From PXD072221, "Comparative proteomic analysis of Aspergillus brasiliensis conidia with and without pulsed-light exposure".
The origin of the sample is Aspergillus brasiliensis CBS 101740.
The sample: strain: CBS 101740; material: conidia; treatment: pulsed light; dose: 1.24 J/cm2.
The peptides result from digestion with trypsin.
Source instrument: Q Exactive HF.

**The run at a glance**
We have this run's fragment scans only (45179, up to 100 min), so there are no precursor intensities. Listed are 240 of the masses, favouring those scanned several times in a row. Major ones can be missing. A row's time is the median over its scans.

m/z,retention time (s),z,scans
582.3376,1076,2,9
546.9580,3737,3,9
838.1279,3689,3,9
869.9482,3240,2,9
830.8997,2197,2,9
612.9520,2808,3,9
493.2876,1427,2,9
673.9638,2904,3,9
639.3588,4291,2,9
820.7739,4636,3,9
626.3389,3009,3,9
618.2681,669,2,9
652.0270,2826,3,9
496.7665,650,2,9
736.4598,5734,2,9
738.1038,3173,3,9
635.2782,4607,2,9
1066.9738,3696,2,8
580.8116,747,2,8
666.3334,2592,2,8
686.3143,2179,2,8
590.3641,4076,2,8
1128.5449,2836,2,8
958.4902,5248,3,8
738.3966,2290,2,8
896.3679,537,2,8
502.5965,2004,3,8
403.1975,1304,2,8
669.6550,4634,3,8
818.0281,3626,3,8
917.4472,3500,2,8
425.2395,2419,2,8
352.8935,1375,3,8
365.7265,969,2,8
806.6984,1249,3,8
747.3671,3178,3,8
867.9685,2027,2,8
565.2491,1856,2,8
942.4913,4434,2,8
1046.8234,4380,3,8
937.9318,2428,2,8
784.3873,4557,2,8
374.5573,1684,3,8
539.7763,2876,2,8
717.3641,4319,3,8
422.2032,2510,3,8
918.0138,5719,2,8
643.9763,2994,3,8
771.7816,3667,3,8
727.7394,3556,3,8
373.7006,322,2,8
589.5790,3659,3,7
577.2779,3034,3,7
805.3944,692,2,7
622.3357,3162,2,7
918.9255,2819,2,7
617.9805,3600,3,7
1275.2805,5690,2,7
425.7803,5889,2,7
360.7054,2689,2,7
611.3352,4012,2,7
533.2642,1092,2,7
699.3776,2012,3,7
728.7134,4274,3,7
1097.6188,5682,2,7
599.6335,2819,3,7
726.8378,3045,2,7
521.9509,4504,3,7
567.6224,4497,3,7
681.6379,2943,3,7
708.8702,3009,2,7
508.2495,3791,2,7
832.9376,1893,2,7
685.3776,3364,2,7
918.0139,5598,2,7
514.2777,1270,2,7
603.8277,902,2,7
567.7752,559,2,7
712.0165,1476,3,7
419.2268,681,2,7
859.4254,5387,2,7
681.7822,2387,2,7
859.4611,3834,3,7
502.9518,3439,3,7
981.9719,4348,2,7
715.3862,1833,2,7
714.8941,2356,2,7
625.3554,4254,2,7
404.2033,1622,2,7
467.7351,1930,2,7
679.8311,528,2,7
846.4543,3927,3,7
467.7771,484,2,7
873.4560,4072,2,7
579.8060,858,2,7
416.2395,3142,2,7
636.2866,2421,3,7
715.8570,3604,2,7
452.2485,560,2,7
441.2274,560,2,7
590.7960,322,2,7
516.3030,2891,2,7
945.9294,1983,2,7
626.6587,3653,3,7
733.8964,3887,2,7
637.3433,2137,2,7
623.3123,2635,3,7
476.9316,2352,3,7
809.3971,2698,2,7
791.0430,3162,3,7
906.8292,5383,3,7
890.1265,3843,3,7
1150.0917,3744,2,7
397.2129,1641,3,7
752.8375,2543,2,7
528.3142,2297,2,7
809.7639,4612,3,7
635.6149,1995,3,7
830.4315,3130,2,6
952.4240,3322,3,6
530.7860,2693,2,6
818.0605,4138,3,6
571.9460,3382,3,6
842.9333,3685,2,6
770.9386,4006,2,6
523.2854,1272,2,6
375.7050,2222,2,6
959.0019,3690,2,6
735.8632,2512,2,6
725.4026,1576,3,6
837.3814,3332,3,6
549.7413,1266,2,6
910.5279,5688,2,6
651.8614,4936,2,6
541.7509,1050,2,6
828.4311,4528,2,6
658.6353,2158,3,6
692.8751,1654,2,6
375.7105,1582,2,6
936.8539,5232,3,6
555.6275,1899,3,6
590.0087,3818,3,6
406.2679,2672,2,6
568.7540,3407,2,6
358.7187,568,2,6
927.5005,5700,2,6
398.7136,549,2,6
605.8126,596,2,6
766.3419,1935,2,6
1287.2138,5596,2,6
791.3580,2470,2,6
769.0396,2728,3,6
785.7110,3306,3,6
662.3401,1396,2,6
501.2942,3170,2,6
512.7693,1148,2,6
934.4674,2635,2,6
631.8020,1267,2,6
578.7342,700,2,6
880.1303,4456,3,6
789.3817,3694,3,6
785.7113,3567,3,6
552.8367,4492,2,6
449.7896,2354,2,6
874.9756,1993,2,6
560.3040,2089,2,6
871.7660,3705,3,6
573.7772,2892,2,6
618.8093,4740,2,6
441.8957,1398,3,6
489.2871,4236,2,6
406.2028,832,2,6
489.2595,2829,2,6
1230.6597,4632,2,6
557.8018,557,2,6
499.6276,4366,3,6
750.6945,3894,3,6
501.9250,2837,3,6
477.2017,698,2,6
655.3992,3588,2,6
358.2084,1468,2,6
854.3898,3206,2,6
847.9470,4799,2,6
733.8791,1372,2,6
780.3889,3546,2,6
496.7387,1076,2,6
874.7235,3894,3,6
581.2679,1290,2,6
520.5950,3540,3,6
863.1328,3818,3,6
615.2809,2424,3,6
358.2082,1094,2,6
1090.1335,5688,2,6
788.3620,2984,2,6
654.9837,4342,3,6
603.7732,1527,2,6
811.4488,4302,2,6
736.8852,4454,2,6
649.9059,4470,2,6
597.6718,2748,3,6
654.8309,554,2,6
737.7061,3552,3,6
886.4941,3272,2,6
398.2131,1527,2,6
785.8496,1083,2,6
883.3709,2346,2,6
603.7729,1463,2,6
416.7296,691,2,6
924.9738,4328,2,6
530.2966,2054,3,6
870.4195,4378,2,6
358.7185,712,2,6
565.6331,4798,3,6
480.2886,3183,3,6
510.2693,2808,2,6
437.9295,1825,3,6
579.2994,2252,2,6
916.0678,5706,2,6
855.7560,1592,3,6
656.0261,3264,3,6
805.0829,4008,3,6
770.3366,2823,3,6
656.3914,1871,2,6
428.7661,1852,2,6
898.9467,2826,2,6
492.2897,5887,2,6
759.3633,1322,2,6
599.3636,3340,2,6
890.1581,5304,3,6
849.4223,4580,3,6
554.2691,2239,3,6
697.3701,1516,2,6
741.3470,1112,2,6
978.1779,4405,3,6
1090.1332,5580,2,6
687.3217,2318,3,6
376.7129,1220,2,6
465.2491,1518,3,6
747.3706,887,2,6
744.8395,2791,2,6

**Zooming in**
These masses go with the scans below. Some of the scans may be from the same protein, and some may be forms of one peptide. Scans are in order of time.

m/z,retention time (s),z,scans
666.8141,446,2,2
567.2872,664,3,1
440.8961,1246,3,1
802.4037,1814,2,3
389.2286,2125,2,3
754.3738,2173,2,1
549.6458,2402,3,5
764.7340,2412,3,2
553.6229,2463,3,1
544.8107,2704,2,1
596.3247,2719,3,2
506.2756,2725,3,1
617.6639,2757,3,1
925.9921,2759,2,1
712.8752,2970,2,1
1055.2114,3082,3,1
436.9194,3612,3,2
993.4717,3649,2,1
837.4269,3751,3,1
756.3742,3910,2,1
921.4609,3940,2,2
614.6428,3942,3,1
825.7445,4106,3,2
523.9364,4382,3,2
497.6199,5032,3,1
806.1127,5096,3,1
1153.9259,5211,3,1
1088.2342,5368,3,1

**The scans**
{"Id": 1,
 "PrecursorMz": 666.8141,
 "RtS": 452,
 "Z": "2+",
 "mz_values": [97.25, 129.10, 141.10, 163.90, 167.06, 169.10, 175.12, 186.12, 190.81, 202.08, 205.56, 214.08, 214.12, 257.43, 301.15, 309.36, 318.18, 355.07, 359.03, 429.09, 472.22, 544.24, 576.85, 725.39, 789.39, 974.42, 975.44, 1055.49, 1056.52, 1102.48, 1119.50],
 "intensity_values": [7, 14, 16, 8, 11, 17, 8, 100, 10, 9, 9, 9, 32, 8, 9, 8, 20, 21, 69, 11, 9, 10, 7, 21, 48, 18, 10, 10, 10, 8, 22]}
Best match: NVSNEPM(ox)QVNGK
P(correct): 0.90
Protein: Glucose-6-phosphate isomerase (ASPBRDRAFT_43188, A0A1L9UJF7)
Fragment matches: 129.10: y1-18, 186.12: a2, 202.08: int. SN, 214.12: b2, 301.15: b3, 318.18: y3, 472.22: int. PM(ox)QV, 544.24: b5, 725.39: y7-64, 789.39: y7, 1102.48: y10-17, 1119.50: y10

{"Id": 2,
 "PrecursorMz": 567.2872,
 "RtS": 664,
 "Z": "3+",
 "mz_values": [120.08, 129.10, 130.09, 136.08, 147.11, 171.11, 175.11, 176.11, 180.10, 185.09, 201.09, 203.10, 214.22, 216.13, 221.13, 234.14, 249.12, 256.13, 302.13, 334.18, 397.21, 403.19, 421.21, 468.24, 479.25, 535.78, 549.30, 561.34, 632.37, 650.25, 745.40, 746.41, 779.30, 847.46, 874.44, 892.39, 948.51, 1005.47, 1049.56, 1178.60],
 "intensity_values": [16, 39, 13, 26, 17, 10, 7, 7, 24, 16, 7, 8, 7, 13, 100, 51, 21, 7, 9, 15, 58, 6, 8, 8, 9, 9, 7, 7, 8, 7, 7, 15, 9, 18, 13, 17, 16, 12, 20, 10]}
Best match: TFTTAETTTNANTAKK
P(correct): 0.99
Protein: Glucose-6-phosphate isomerase (ASPBRDRAFT_43188, A0A1L9UJF7)
Fragment matches: 120.08: immonium F, 129.10: y1-18, 130.09: y1-17, 147.11: y1, 221.13: a2, 249.12: b2, 302.13: int. TAE, 403.19: int. TTAE, 421.21: int. FTTA, 561.34: y5, 632.37: y6, 746.41: y7, 847.46: y8, 948.51: y9, 1049.56: y10, 1178.60: y11

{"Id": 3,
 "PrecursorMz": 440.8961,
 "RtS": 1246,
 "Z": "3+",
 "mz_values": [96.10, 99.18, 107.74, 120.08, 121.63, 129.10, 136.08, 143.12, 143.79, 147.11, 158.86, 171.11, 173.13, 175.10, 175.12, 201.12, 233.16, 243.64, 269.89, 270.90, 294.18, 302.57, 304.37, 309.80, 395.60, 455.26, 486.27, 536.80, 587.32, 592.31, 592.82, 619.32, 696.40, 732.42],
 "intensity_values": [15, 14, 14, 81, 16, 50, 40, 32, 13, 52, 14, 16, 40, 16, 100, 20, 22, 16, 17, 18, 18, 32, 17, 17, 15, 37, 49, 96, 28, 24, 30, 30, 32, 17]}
Best match: M(ox)TYGRPLPVDR
P(correct): 0.99
Protein: Proteasome subunit alpha type (ASPBRDRAFT_132236, A0A1L9UC06)
Fragment matches: 136.08: immonium Y, 175.12: y1, 243.64: y4(2+), 455.26: y8(2+), 486.27: y4, 536.80: y9(2+), 587.32: y10(2+), 696.40: y6

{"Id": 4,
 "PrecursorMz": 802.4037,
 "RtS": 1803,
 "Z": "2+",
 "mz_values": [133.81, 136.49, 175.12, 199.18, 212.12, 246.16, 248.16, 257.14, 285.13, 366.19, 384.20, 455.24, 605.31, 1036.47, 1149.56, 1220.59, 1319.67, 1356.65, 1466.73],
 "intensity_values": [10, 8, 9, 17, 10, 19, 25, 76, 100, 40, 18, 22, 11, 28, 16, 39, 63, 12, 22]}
Best match: HFVALSTNEEEVTK
P(correct): 0.99
Protein: Glucose-6-phosphate isomerase (ASPBRDRAFT_43188, A0A1L9UJF7)
Fragment matches: 248.16: y2, 257.14: a2, 285.13: b2, 366.19: b3-18, 384.20: b3, 455.24: b4, 605.31: y5, 1036.47: y9, 1149.56: y10, 1220.59: y11, 1319.67: y12, 1356.65: b12, 1466.73: y13

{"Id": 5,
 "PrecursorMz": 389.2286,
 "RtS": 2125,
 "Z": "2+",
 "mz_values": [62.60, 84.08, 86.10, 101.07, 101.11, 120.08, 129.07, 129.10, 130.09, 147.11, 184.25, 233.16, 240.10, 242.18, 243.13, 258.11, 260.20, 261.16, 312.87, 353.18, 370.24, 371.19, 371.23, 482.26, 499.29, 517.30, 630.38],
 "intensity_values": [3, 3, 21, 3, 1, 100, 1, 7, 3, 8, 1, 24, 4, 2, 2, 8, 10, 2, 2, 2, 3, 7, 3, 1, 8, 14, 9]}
Best match: FIGAIEK
P(correct): 0.35
Could also be: FIDAAIK 0.25; something else 0.40
Another sequence also explains some of the peaks.
Fragment matches, taking the likeliest candidate: 84.08: immonium K-17, 86.10: immonium L/I, 101.07: int. GA-28, 101.11: immonium K, 120.08: immonium F, 129.07: int. GA, 129.10: y1-18, 130.09: y1-17, 147.11: y1, 233.16: a2, 243.13: int. IE, 261.16: b2, 371.23: y3-18, 499.29: y5-18, 517.30: y5, 630.38: y6

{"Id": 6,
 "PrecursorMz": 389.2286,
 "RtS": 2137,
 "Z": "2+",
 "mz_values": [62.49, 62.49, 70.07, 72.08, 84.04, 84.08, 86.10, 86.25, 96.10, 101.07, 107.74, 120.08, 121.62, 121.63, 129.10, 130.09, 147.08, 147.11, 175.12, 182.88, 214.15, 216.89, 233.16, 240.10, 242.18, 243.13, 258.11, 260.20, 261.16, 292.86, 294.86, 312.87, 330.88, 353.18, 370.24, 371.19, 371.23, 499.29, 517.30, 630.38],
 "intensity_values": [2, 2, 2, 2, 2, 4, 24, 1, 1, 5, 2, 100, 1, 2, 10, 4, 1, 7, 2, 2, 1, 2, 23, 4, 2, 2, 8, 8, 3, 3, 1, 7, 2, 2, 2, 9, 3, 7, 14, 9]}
Best match: FIGAIEK
P(correct): 0.30
Could also be: FIDAAIK 0.25; something else 0.45
Another sequence also explains some of the peaks.
Fragment matches, taking the likeliest candidate: 84.04: immonium E-18, 84.08: immonium K-17, 86.10: immonium L/I, 120.08: immonium F, 129.10: y1-18, 130.09: y1-17, 147.11: y1, 233.16: a2, 243.13: int. IE, 261.16: b2, 371.23: y3-18, 499.29: y5-18, 517.30: y5, 630.38: y6

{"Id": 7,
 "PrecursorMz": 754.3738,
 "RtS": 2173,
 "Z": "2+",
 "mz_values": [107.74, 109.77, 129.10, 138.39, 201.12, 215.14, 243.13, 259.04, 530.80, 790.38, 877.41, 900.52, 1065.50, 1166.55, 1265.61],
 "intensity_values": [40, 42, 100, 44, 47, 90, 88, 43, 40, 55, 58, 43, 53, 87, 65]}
Best match: IEVTSTSGAVC(cam)VER
P(correct): 0.90
Protein: Elongation factor 1-alpha (ASPBRDRAFT_191107, A0A1L9V1J5)
Fragment matches: 201.12: int. VT, 215.14: a2, 243.13: b2, 790.38: y7, 877.41: y8, 1065.50: y10, 1166.55: y11, 1265.61: y12

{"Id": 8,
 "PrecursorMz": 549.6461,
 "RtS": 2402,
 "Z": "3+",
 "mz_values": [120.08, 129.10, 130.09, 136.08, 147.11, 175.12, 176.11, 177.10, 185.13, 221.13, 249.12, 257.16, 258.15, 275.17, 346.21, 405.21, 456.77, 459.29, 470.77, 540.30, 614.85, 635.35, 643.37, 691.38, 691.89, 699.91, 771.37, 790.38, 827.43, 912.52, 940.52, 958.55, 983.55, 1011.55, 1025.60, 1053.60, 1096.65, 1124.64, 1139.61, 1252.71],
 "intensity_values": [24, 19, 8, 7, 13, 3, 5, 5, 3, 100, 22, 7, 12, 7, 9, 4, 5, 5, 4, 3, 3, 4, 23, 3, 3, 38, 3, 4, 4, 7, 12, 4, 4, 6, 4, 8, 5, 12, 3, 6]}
Best match: TFLGNRPTTSILAQK
P(correct): 0.99
Protein: Glucose-6-phosphate isomerase (ASPBRDRAFT_43188, A0A1L9UJF7)
Fragment matches: 120.08: immonium F, 129.10: y1-18, 130.09: y1-17, 147.11: y1, 185.13: int. LA, 221.13: a2, 249.12: b2, 257.16: y2-18, 258.15: y2-17, 275.17: y2, 346.21: y3, 459.29: y4, 614.85: y11(2+), 643.37: y12(2+), 691.38: y13-17(2+), 691.89: y13-17(2+) M+1, 699.91: y13(2+), 958.55: y9, 1096.65: y10-18

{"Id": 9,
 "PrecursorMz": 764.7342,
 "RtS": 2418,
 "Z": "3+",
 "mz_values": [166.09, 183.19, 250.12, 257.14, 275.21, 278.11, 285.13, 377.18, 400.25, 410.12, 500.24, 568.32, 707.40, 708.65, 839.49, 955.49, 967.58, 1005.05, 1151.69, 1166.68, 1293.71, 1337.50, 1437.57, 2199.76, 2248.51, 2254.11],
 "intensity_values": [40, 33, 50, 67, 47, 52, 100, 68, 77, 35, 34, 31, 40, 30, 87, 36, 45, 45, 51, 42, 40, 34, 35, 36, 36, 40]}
Best match: HFVALSTNEEEVTKFGIDKK
P(correct): 0.90
Protein: Glucose-6-phosphate isomerase (ASPBRDRAFT_43188, A0A1L9UJF7)
Fragment matches: 257.14: a2, 275.21: y2, 285.13: b2, 500.24: b9(2+), 568.32: b5, 707.40: y6, 1293.71: y11

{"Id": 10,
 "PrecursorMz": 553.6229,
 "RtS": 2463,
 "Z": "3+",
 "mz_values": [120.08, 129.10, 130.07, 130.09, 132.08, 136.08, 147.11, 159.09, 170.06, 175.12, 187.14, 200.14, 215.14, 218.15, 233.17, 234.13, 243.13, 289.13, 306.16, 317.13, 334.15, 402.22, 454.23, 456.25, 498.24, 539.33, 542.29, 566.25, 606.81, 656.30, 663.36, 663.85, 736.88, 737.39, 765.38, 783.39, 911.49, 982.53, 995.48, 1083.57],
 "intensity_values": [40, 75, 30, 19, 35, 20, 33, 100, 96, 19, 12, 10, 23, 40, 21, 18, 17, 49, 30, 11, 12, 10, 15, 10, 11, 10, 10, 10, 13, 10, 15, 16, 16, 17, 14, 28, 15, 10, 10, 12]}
Best match: unassigned

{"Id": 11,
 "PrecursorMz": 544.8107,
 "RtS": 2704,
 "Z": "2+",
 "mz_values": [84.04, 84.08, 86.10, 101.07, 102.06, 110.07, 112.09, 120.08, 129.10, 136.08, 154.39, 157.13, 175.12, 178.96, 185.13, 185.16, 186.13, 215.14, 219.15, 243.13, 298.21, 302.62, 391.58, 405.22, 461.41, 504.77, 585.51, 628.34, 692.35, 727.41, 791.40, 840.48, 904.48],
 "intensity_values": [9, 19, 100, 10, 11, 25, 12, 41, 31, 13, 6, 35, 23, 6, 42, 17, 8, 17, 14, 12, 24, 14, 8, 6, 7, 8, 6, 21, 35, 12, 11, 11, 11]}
Best match: AILVGEALM(ox)R
P(correct): 0.90
Protein: Multifunctional tryptophan biosynthesis protein (ASPBRDRAFT_149325, A0A1L9UPJ7)
Fragment matches: 84.04: immonium E-18, 86.10: immonium L/I, 102.06: immonium E, 112.09: immonium R-17, 157.13: a2, 175.12: y1, 185.13: b2, 186.13: b2 M+1, 298.21: b3, 628.34: y6-64, 692.35: y6, 727.41: y7-64, 791.40: y7, 904.48: y8

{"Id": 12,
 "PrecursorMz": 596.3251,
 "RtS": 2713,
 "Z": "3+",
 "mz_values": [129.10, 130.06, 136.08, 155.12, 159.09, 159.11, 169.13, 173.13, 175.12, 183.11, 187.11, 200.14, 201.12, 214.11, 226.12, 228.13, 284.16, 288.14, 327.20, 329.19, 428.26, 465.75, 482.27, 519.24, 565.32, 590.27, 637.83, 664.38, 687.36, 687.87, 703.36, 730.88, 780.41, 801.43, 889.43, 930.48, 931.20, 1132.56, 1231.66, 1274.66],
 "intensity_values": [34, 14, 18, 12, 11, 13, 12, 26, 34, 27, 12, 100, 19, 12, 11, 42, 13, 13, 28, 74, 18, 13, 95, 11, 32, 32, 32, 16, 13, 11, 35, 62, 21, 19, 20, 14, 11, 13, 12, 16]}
Best match: NLVSVGSSLEHVHVPGR
P(correct): 0.99
Protein: Dihydroxyacetone kinase (ASPBRDRAFT_113100, A0A1L9V059)
Fragment matches: 159.11: int. VS-28, 173.13: int. SL-28, 175.12: y1, 183.11: int. SL-18, 187.11: int. VS, 200.14: a2, 201.12: int. SL, 228.13: b2, 327.20: b3, 329.19: y3, 428.26: y4, 465.75: y8(2+), 565.32: y5, 637.83: y12(2+), 664.38: y6, 687.36: y13(2+), 730.88: y14(2+), 780.41: y15(2+), 801.43: y7, 930.48: y8, 1274.66: y12

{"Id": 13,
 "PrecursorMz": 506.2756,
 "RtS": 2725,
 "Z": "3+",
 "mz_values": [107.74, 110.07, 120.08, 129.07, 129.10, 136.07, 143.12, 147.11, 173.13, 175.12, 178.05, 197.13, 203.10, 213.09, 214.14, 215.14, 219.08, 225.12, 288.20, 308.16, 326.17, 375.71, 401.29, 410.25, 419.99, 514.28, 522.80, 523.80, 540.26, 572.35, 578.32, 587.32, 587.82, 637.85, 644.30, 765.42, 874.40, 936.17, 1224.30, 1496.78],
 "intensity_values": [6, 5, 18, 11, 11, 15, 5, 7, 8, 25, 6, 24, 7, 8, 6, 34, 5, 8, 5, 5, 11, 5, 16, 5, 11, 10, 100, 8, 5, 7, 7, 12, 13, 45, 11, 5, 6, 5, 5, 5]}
Best match: EITEPQRFDIIR
P(correct): 0.99
Protein: dihydroxy-acid dehydratase (ASPBRDRAFT_140576, A0A1L9UZG6)
Fragment matches: 120.08: immonium F, 175.12: y1, 215.14: a2, 225.12: b2-18, 288.20: y2, 326.17: b3-18, 401.29: y3, 410.25: y6(2+), 514.28: y8-17(2+), 522.80: y8(2+), 578.32: y9-18(2+), 587.32: y9(2+), 587.82: y9(2+) M+1, 637.85: y10(2+)

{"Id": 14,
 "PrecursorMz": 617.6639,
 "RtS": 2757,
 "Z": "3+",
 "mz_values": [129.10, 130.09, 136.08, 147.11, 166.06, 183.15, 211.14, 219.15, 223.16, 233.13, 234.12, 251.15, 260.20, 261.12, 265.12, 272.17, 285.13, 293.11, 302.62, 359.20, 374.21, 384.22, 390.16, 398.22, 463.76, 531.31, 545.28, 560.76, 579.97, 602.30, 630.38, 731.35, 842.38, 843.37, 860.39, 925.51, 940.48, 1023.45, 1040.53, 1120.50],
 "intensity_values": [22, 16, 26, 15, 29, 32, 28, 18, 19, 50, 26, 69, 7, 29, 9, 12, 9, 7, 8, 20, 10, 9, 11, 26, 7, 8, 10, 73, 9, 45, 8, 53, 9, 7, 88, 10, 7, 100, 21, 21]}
Best match: LHFVSNIDGTHVAEALK
P(correct): 0.99
Protein: Glucose-6-phosphate isomerase (ASPBRDRAFT_43188, A0A1L9UJF7)
Fragment matches: 129.10: y1-18, 130.09: y1-17, 147.11: y1, 223.16: a2, 251.15: b2, 260.20: y2, 384.22: y7(2+), 398.22: b3, 531.31: y5, 579.97: y16(3+), 602.30: b11-18(2+), 630.38: y6, 925.51: y9, 1040.53: y10
Likely also present: LPYEEGWSPR/2 at m/z 617.30, with 211.14: b2, 272.17: y2, 359.20: y3, 374.21: b3, 545.28: y4, 731.35: y6, 860.39: y7, 1023.45: y8

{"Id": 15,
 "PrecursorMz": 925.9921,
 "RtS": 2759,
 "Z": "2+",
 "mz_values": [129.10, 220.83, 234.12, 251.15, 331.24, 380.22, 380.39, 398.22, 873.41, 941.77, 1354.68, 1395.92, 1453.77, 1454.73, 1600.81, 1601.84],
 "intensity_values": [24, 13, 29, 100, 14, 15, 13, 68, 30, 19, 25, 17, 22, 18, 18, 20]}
Best match: LHFVSNIDGTHVAEALK
P(correct): 0.90
Protein: Glucose-6-phosphate isomerase (ASPBRDRAFT_43188, A0A1L9UJF7)
Fragment matches: 129.10: y1-18, 251.15: b2, 331.24: y3, 398.22: b3, 1354.68: y13, 1453.77: y14, 1600.81: y15

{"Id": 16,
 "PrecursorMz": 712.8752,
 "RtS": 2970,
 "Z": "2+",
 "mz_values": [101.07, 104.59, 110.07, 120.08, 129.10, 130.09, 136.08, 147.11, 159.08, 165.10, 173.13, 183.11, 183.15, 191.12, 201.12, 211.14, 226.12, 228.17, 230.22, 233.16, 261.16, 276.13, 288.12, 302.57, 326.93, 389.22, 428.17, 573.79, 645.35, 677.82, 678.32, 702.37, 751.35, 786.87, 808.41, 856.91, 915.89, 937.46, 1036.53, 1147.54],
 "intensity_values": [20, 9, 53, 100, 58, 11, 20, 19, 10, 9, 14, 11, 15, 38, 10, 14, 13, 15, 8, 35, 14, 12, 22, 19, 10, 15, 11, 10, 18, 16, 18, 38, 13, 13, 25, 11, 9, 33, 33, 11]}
Best match: IFQVEYAQEAVK
P(correct): 0.99
Protein: Proteasome subunit alpha type (ASPBRDRAFT_132236, A0A1L9UC06)
Fragment matches: 101.07: immonium Q, 120.08: immonium F, 129.10: y1-18, 130.09: y1-17, 136.08: immonium Y, 147.11: y1, 228.17: y2-18, 233.16: a2, 261.16: b2, 276.13: int. FQ, 389.22: b3, 573.79: y10-18(2+), 645.35: y6, 808.41: y7, 937.46: y8, 1036.53: y9

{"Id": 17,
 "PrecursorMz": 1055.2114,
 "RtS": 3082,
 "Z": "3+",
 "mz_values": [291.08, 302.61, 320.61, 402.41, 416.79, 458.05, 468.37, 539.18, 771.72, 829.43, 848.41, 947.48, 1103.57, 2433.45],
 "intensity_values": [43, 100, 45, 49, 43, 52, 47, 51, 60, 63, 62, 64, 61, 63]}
Best match: ALKESLSQDKELTVDNTSVGVVGLAGDGSSGK selected as M+2
P(correct): 0.55
Could also be: something else 0.45
Protein: Proteasome subunit alpha type (ASPBRDRAFT_132236, A0A1L9UC06), if the peptide is right
Fragment matches: 829.43: b15(2+), 848.41: y10, 947.48: y11, 1103.57: y13

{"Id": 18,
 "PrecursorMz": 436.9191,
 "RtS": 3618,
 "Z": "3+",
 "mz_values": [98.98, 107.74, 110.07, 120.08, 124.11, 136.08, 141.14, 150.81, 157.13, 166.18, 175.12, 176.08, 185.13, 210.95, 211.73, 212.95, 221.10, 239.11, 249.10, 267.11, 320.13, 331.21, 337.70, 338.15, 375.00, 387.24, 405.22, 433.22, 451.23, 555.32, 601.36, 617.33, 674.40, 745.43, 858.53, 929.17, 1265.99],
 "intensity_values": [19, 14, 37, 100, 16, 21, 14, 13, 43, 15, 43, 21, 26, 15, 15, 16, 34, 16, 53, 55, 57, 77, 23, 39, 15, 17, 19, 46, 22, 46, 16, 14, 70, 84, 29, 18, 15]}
Best match: EHALLARNTGVK
P(correct): 0.90
Protein: Elongation factor 1-alpha (ASPBRDRAFT_191107, A0A1L9V1J5)
Fragment matches: 110.07: immonium H, 157.13: int. AL-28, 185.13: int. AL, 239.11: a2, 249.10: b2-18, 267.11: b2, 320.13: b3-18, 337.70: y6(2+), 338.15: b3, 433.22: b4-18, 451.23: b4, 674.40: y6, 745.43: y7, 858.53: y8

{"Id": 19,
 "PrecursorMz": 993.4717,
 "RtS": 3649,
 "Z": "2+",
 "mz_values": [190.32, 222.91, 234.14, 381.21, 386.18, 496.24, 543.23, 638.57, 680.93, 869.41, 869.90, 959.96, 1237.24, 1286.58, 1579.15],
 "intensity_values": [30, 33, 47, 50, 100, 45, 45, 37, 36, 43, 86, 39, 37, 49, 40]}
Best match: TFHNTVDNSDVLFDFSK
P(correct): 0.90
Protein: Glucose-6-phosphate isomerase (ASPBRDRAFT_43188, A0A1L9UJF7)
Fragment matches: 234.14: y2, 381.21: y3, 386.18: b3, 496.24: y4, 869.41: y15(2+), 869.90: y15(2+) M+1, 1286.58: y11

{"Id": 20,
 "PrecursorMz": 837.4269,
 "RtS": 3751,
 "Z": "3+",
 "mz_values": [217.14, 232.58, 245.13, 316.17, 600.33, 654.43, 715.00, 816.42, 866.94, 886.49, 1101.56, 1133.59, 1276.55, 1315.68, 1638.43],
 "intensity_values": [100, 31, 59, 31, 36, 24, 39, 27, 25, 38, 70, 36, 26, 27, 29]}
Best match: MLASNFLAQ(deam)SEALM(ox)VGKTPEQVK selected as M+1
P(correct): 0.45
Could also be: MLASN(deam)FLAQSEALM(ox)VGKTPEQVK selected as M+1 0.10; something else 0.45
Protein: Glucose-6-phosphate isomerase (ASPBRDRAFT_43188, A0A1L9UJF7), if the peptide is right
Fragment matches, taking the likeliest candidate: 217.14: a2, 245.13: b2, 316.17: b3, 600.33: y5, 866.94: y16(2+), 886.49: y8

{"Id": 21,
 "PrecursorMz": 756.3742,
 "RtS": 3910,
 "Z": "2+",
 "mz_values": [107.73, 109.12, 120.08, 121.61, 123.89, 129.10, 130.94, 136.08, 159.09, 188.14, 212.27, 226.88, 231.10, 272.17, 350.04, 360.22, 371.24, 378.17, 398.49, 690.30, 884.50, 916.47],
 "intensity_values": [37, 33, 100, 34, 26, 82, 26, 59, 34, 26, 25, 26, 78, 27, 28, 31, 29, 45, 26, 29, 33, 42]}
Best match: TEFFAINDDVGVGK
P(correct): 0.90
Protein: Dihydroxyacetone kinase (ASPBRDRAFT_113100, A0A1L9V059)
Fragment matches: 120.08: immonium F, 129.10: y1-18, 231.10: b2, 360.22: y4, 378.17: b3, 916.47: y9

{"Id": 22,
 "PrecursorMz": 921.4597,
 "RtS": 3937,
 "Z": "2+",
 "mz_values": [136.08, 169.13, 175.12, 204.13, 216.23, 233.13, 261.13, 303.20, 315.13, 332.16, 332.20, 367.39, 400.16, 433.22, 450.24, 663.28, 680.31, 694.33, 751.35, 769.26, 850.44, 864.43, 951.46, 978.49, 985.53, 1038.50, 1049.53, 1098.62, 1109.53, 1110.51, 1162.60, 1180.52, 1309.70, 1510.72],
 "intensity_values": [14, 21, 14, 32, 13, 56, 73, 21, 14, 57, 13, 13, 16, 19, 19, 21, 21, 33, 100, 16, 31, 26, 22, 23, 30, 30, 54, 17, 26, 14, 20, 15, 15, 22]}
Best match: M(ox)LASNFLAQSEALM(ox)VGK
P(correct): 0.99
Protein: Glucose-6-phosphate isomerase (ASPBRDRAFT_43188, A0A1L9UJF7)
Fragment matches: 204.13: y2, 233.13: a2, 261.13: b2, 303.20: y3, 332.16: b3, 433.22: y4-17, 450.24: y4, 663.28: b6-17, 680.31: b6, 850.44: y8, 864.43: b8, 978.49: y9, 985.53: y10-64, 1049.53: y10, 1162.60: y11, 1309.70: y12

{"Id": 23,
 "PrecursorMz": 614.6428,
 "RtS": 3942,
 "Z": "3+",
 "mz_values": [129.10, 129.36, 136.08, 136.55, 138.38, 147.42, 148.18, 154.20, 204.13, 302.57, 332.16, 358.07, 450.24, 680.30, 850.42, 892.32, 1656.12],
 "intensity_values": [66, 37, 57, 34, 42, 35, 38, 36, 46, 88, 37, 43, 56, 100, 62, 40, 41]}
The same neutral mass as scan 22, in a different charge state and at about the same time. The peaks in common include that scan's b3, b6, y2, y4 and y8.
Best match: M(ox)LASNFLAQSEALM(ox)VGK
P(correct): 0.90
Protein: Glucose-6-phosphate isomerase (ASPBRDRAFT_43188, A0A1L9UJF7)
Fragment matches: 129.10: y1-18, 204.13: y2, 332.16: b3, 450.24: y4, 680.30: b6, 850.42: y8

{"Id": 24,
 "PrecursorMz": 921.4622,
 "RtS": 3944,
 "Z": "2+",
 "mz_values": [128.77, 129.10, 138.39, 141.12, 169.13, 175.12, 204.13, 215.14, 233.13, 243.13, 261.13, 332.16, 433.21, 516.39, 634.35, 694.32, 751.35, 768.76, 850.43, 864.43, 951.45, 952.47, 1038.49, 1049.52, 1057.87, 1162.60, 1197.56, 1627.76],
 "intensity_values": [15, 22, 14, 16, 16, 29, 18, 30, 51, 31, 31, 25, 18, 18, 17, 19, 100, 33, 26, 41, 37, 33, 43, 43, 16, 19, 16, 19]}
The same neutral mass as scan 23, in a different charge state and at about the same time. The peaks in common include that scan's b3, y2 and y8.
Best match: M(ox)LASNFLAQSEALM(ox)VGK
P(correct): 0.90
Protein: Glucose-6-phosphate isomerase (ASPBRDRAFT_43188, A0A1L9UJF7)
Fragment matches: 129.10: y1-18, 204.13: y2, 233.13: a2, 261.13: b2, 332.16: b3, 433.21: y4-17, 850.43: y8, 864.43: b8, 1049.52: y10, 1162.60: y11

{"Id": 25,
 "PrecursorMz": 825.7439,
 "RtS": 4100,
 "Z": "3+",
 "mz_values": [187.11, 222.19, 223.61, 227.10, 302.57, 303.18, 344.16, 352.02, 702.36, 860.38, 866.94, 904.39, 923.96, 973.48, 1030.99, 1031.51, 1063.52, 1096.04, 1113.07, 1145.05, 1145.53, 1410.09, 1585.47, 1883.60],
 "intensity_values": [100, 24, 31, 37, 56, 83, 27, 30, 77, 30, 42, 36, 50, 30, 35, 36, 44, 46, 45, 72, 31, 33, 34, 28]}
Best match: SVVEDVNAVLEHM(ox)KEFTEQVR
P(correct): 0.90
Protein: Glucose-6-phosphate isomerase (ASPBRDRAFT_43188, A0A1L9UJF7)
Fragment matches: 187.11: b2, 866.94: y14(2+), 923.96: y15(2+), 973.48: y16(2+), 1030.99: y17(2+), 1145.05: y19(2+)

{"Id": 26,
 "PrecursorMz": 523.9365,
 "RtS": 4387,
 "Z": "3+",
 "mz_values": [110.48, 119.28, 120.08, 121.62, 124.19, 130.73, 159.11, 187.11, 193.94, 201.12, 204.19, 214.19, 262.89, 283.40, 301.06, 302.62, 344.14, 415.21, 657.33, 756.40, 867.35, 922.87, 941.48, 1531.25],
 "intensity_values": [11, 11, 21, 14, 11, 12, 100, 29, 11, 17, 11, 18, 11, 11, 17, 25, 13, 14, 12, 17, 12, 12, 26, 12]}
Best match: SVVEDVNAVLEHMK
P(correct): 0.90
Protein: Glucose-6-phosphate isomerase (ASPBRDRAFT_43188, A0A1L9UJF7)
Fragment matches: 159.11: a2, 187.11: b2, 344.14: int. VED, 415.21: b4, 657.33: y5, 756.40: y6, 941.48: y8

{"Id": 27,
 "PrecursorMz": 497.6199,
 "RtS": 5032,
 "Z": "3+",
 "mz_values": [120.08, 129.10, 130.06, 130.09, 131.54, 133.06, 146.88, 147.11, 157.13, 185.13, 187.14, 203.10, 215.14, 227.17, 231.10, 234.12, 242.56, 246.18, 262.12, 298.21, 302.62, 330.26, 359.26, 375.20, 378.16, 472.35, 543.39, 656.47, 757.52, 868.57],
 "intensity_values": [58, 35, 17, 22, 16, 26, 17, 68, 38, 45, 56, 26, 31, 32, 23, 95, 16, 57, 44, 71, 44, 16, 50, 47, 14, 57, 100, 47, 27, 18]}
Best match: NFLTEETLALLVK
P(correct): 0.99
Protein: Glucose-6-phosphate isomerase (ASPBRDRAFT_43188, A0A1L9UJF7)
Fragment matches: 120.08: immonium F, 129.10: y1-18, 130.09: y1-17, 147.11: y1, 157.13: int. LA-28, 185.13: int. LA, 187.14: int. LT-28, 203.10: int. TE-28, 215.14: int. LT, 227.17: int. LL, 231.10: int. TE, 234.12: a2, 246.18: y2, 262.12: b2, 298.21: int. LAL, 359.26: y3, 375.20: b3, 472.35: y4, 543.39: y5, 656.47: y6, 757.52: y7

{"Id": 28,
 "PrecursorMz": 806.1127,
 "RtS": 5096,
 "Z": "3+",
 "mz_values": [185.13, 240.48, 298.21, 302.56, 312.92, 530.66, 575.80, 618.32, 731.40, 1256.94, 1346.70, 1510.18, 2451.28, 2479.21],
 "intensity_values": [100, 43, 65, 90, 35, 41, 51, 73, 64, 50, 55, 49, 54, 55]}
Best match: ALLVGVFQNQPLEYILSQQQK
P(correct): 0.60
Could also be: something else 0.40
Protein: Multifunctional tryptophan biosynthesis protein (ASPBRDRAFT_149325, A0A1L9UPJ7), if the peptide is right
Fragment matches: 185.13: b2, 298.21: b3, 618.32: y5, 731.40: y6

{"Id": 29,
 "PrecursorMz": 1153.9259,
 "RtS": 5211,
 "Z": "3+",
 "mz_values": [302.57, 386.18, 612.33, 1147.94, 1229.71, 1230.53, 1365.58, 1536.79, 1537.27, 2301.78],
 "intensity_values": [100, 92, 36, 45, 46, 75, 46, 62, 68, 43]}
Best match: TFHNTVDNSDVLFDFSKNFLTEETLALLVK selected as M+2
P(correct): 0.60
Could also be: something else 0.40
Protein: Glucose-6-phosphate isomerase (ASPBRDRAFT_43188, A0A1L9UJF7), if the peptide is right
Fragment matches: 386.18: b3, 1230.53: b11, 1536.79: y27(2+)

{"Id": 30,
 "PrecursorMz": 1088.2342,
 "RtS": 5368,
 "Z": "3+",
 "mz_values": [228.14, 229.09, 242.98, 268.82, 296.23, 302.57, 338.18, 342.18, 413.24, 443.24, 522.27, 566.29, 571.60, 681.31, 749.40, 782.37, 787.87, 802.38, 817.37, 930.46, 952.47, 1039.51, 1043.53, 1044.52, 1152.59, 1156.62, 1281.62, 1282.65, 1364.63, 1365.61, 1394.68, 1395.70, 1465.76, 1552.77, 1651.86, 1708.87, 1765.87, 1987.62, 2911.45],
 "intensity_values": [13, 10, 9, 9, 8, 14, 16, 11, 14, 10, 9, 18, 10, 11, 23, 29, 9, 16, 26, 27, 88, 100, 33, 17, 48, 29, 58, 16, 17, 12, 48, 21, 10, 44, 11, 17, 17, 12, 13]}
Best match: KPDDDFVLLINNLGGVSALELSGITDEVYR
P(correct): 0.99
Protein: Dihydroxyacetone kinase (ASPBRDRAFT_113100, A0A1L9V059)
Fragment matches: 228.14: int. IN, 229.09: int. NN, 338.18: y2, 342.18: int. INN, 522.27: b9(2+), 566.29: y4, 681.31: y5, 749.40: b13(2+), 782.37: y6, 817.37: b7, 930.46: b8, 952.47: y8, 1039.51: y9, 1043.53: b9, 1152.59: y10, 1156.62: b10, 1281.62: y11, 1465.76: y13, 1552.77: y14, 1651.86: y15, 1708.87: y16, 1765.87: y17

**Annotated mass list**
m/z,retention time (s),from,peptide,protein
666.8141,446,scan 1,NVSNEPM(ox)QVNGK,Glucose-6-phosphate isomerase (A0A1L9UJF7)
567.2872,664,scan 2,TFTTAETTTNANTAKK,Glucose-6-phosphate isomerase (A0A1L9UJF7)
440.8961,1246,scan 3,M(ox)TYGRPLPVDR,Proteasome subunit alpha type (A0A1L9UC06)
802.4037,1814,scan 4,HFVALSTNEEEVTK,Glucose-6-phosphate isomerase (A0A1L9UJF7)
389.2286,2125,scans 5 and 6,FIGAIEK (only a guess),-
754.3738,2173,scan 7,IEVTSTSGAVC(cam)VER,Elongation factor 1-alpha (A0A1L9V1J5)
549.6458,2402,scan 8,TFLGNRPTTSILAQK,Glucose-6-phosphate isomerase (A0A1L9UJF7)
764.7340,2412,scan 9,HFVALSTNEEEVTKFGIDKK,Glucose-6-phosphate isomerase (A0A1L9UJF7)
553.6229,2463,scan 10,not assigned,-
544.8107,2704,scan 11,AILVGEALM(ox)R,Multifunctional tryptophan biosynthesis protein (A0A1L9UPJ7)
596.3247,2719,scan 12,NLVSVGSSLEHVHVPGR,Dihydroxyacetone kinase (A0A1L9V059)
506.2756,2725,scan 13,EITEPQRFDIIR,dihydroxy-acid dehydratase (A0A1L9UZG6)
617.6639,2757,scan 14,LHFVSNIDGTHVAEALK,Glucose-6-phosphate isomerase (A0A1L9UJF7)
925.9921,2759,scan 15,LHFVSNIDGTHVAEALK,Glucose-6-phosphate isomerase (A0A1L9UJF7)
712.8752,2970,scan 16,IFQVEYAQEAVK,Proteasome subunit alpha type (A0A1L9UC06)
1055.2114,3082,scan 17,ALKESLSQDKELTVDNTSVGVVGLAGDGSSGK selected as M+2 (uncertain),"Proteasome subunit alpha type (A0A1L9UC06), if the peptide is right"
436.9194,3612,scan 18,EHALLARNTGVK,Elongation factor 1-alpha (A0A1L9V1J5)
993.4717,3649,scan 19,TFHNTVDNSDVLFDFSK,Glucose-6-phosphate isomerase (A0A1L9UJF7)
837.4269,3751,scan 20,MLASNFLAQ(deam)SEALM(ox)VGKTPEQVK selected as M+1 (only a guess),"Glucose-6-phosphate isomerase (A0A1L9UJF7), if the peptide is right"
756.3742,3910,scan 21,TEFFAINDDVGVGK,Dihydroxyacetone kinase (A0A1L9V059)
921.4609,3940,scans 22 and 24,M(ox)LASNFLAQSEALM(ox)VGK,Glucose-6-phosphate isomerase (A0A1L9UJF7)
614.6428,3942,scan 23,M(ox)LASNFLAQSEALM(ox)VGK,Glucose-6-phosphate isomerase (A0A1L9UJF7)
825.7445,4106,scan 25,SVVEDVNAVLEHM(ox)KEFTEQVR,Glucose-6-phosphate isomerase (A0A1L9UJF7)
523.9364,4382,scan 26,SVVEDVNAVLEHMK,Glucose-6-phosphate isomerase (A0A1L9UJF7)
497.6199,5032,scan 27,NFLTEETLALLVK,Glucose-6-phosphate isomerase (A0A1L9UJF7)
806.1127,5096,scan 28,ALLVGVFQNQPLEYILSQQQK (uncertain),"Multifunctional tryptophan biosynthesis protein (A0A1L9UPJ7), if the peptide is right"
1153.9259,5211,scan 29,TFHNTVDNSDVLFDFSKNFLTEETLALLVK selected as M+2 (uncertain),"Glucose-6-phosphate isomerase (A0A1L9UJF7), if the peptide is right"
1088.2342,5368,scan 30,KPDDDFVLLINNLGGVSALELSGITDEVYR,Dihydroxyacetone kinase (A0A1L9V059)

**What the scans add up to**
- Scans 1, 2, 4, 8, 9, 14, 15, 19, 22, 23, 24, 25, 26 and 27: 11 peptides of Glucose-6-phosphate isomerase (ASPBRDRAFT_43188, A0A1L9UJF7). These scans cover residues 46-75, 110-142, 186-202, 217-232, 247-266, 429-445 and 464-478 of its 553 residues. Scans 20 and 29 may belong here too.
- Scans 3 and 16: 2 peptides of Proteasome subunit alpha type (ASPBRDRAFT_132236, A0A1L9UC06). These scans cover residues 19-30 and 97-107 of its 262 residues. Scan 17 may belong here too.
- Scans 7 and 18: 2 peptides of Elongation factor 1-alpha (ASPBRDRAFT_191107, A0A1L9V1J5). These scans cover residues 413-424 and 670-683 of its 722 residues.
- Scans 12, 21 and 30: 3 peptides of Dihydroxyacetone kinase (ASPBRDRAFT_113100, A0A1L9V059). These scans cover residues 153-166, 210-226 and 282-311 of its 611 residues.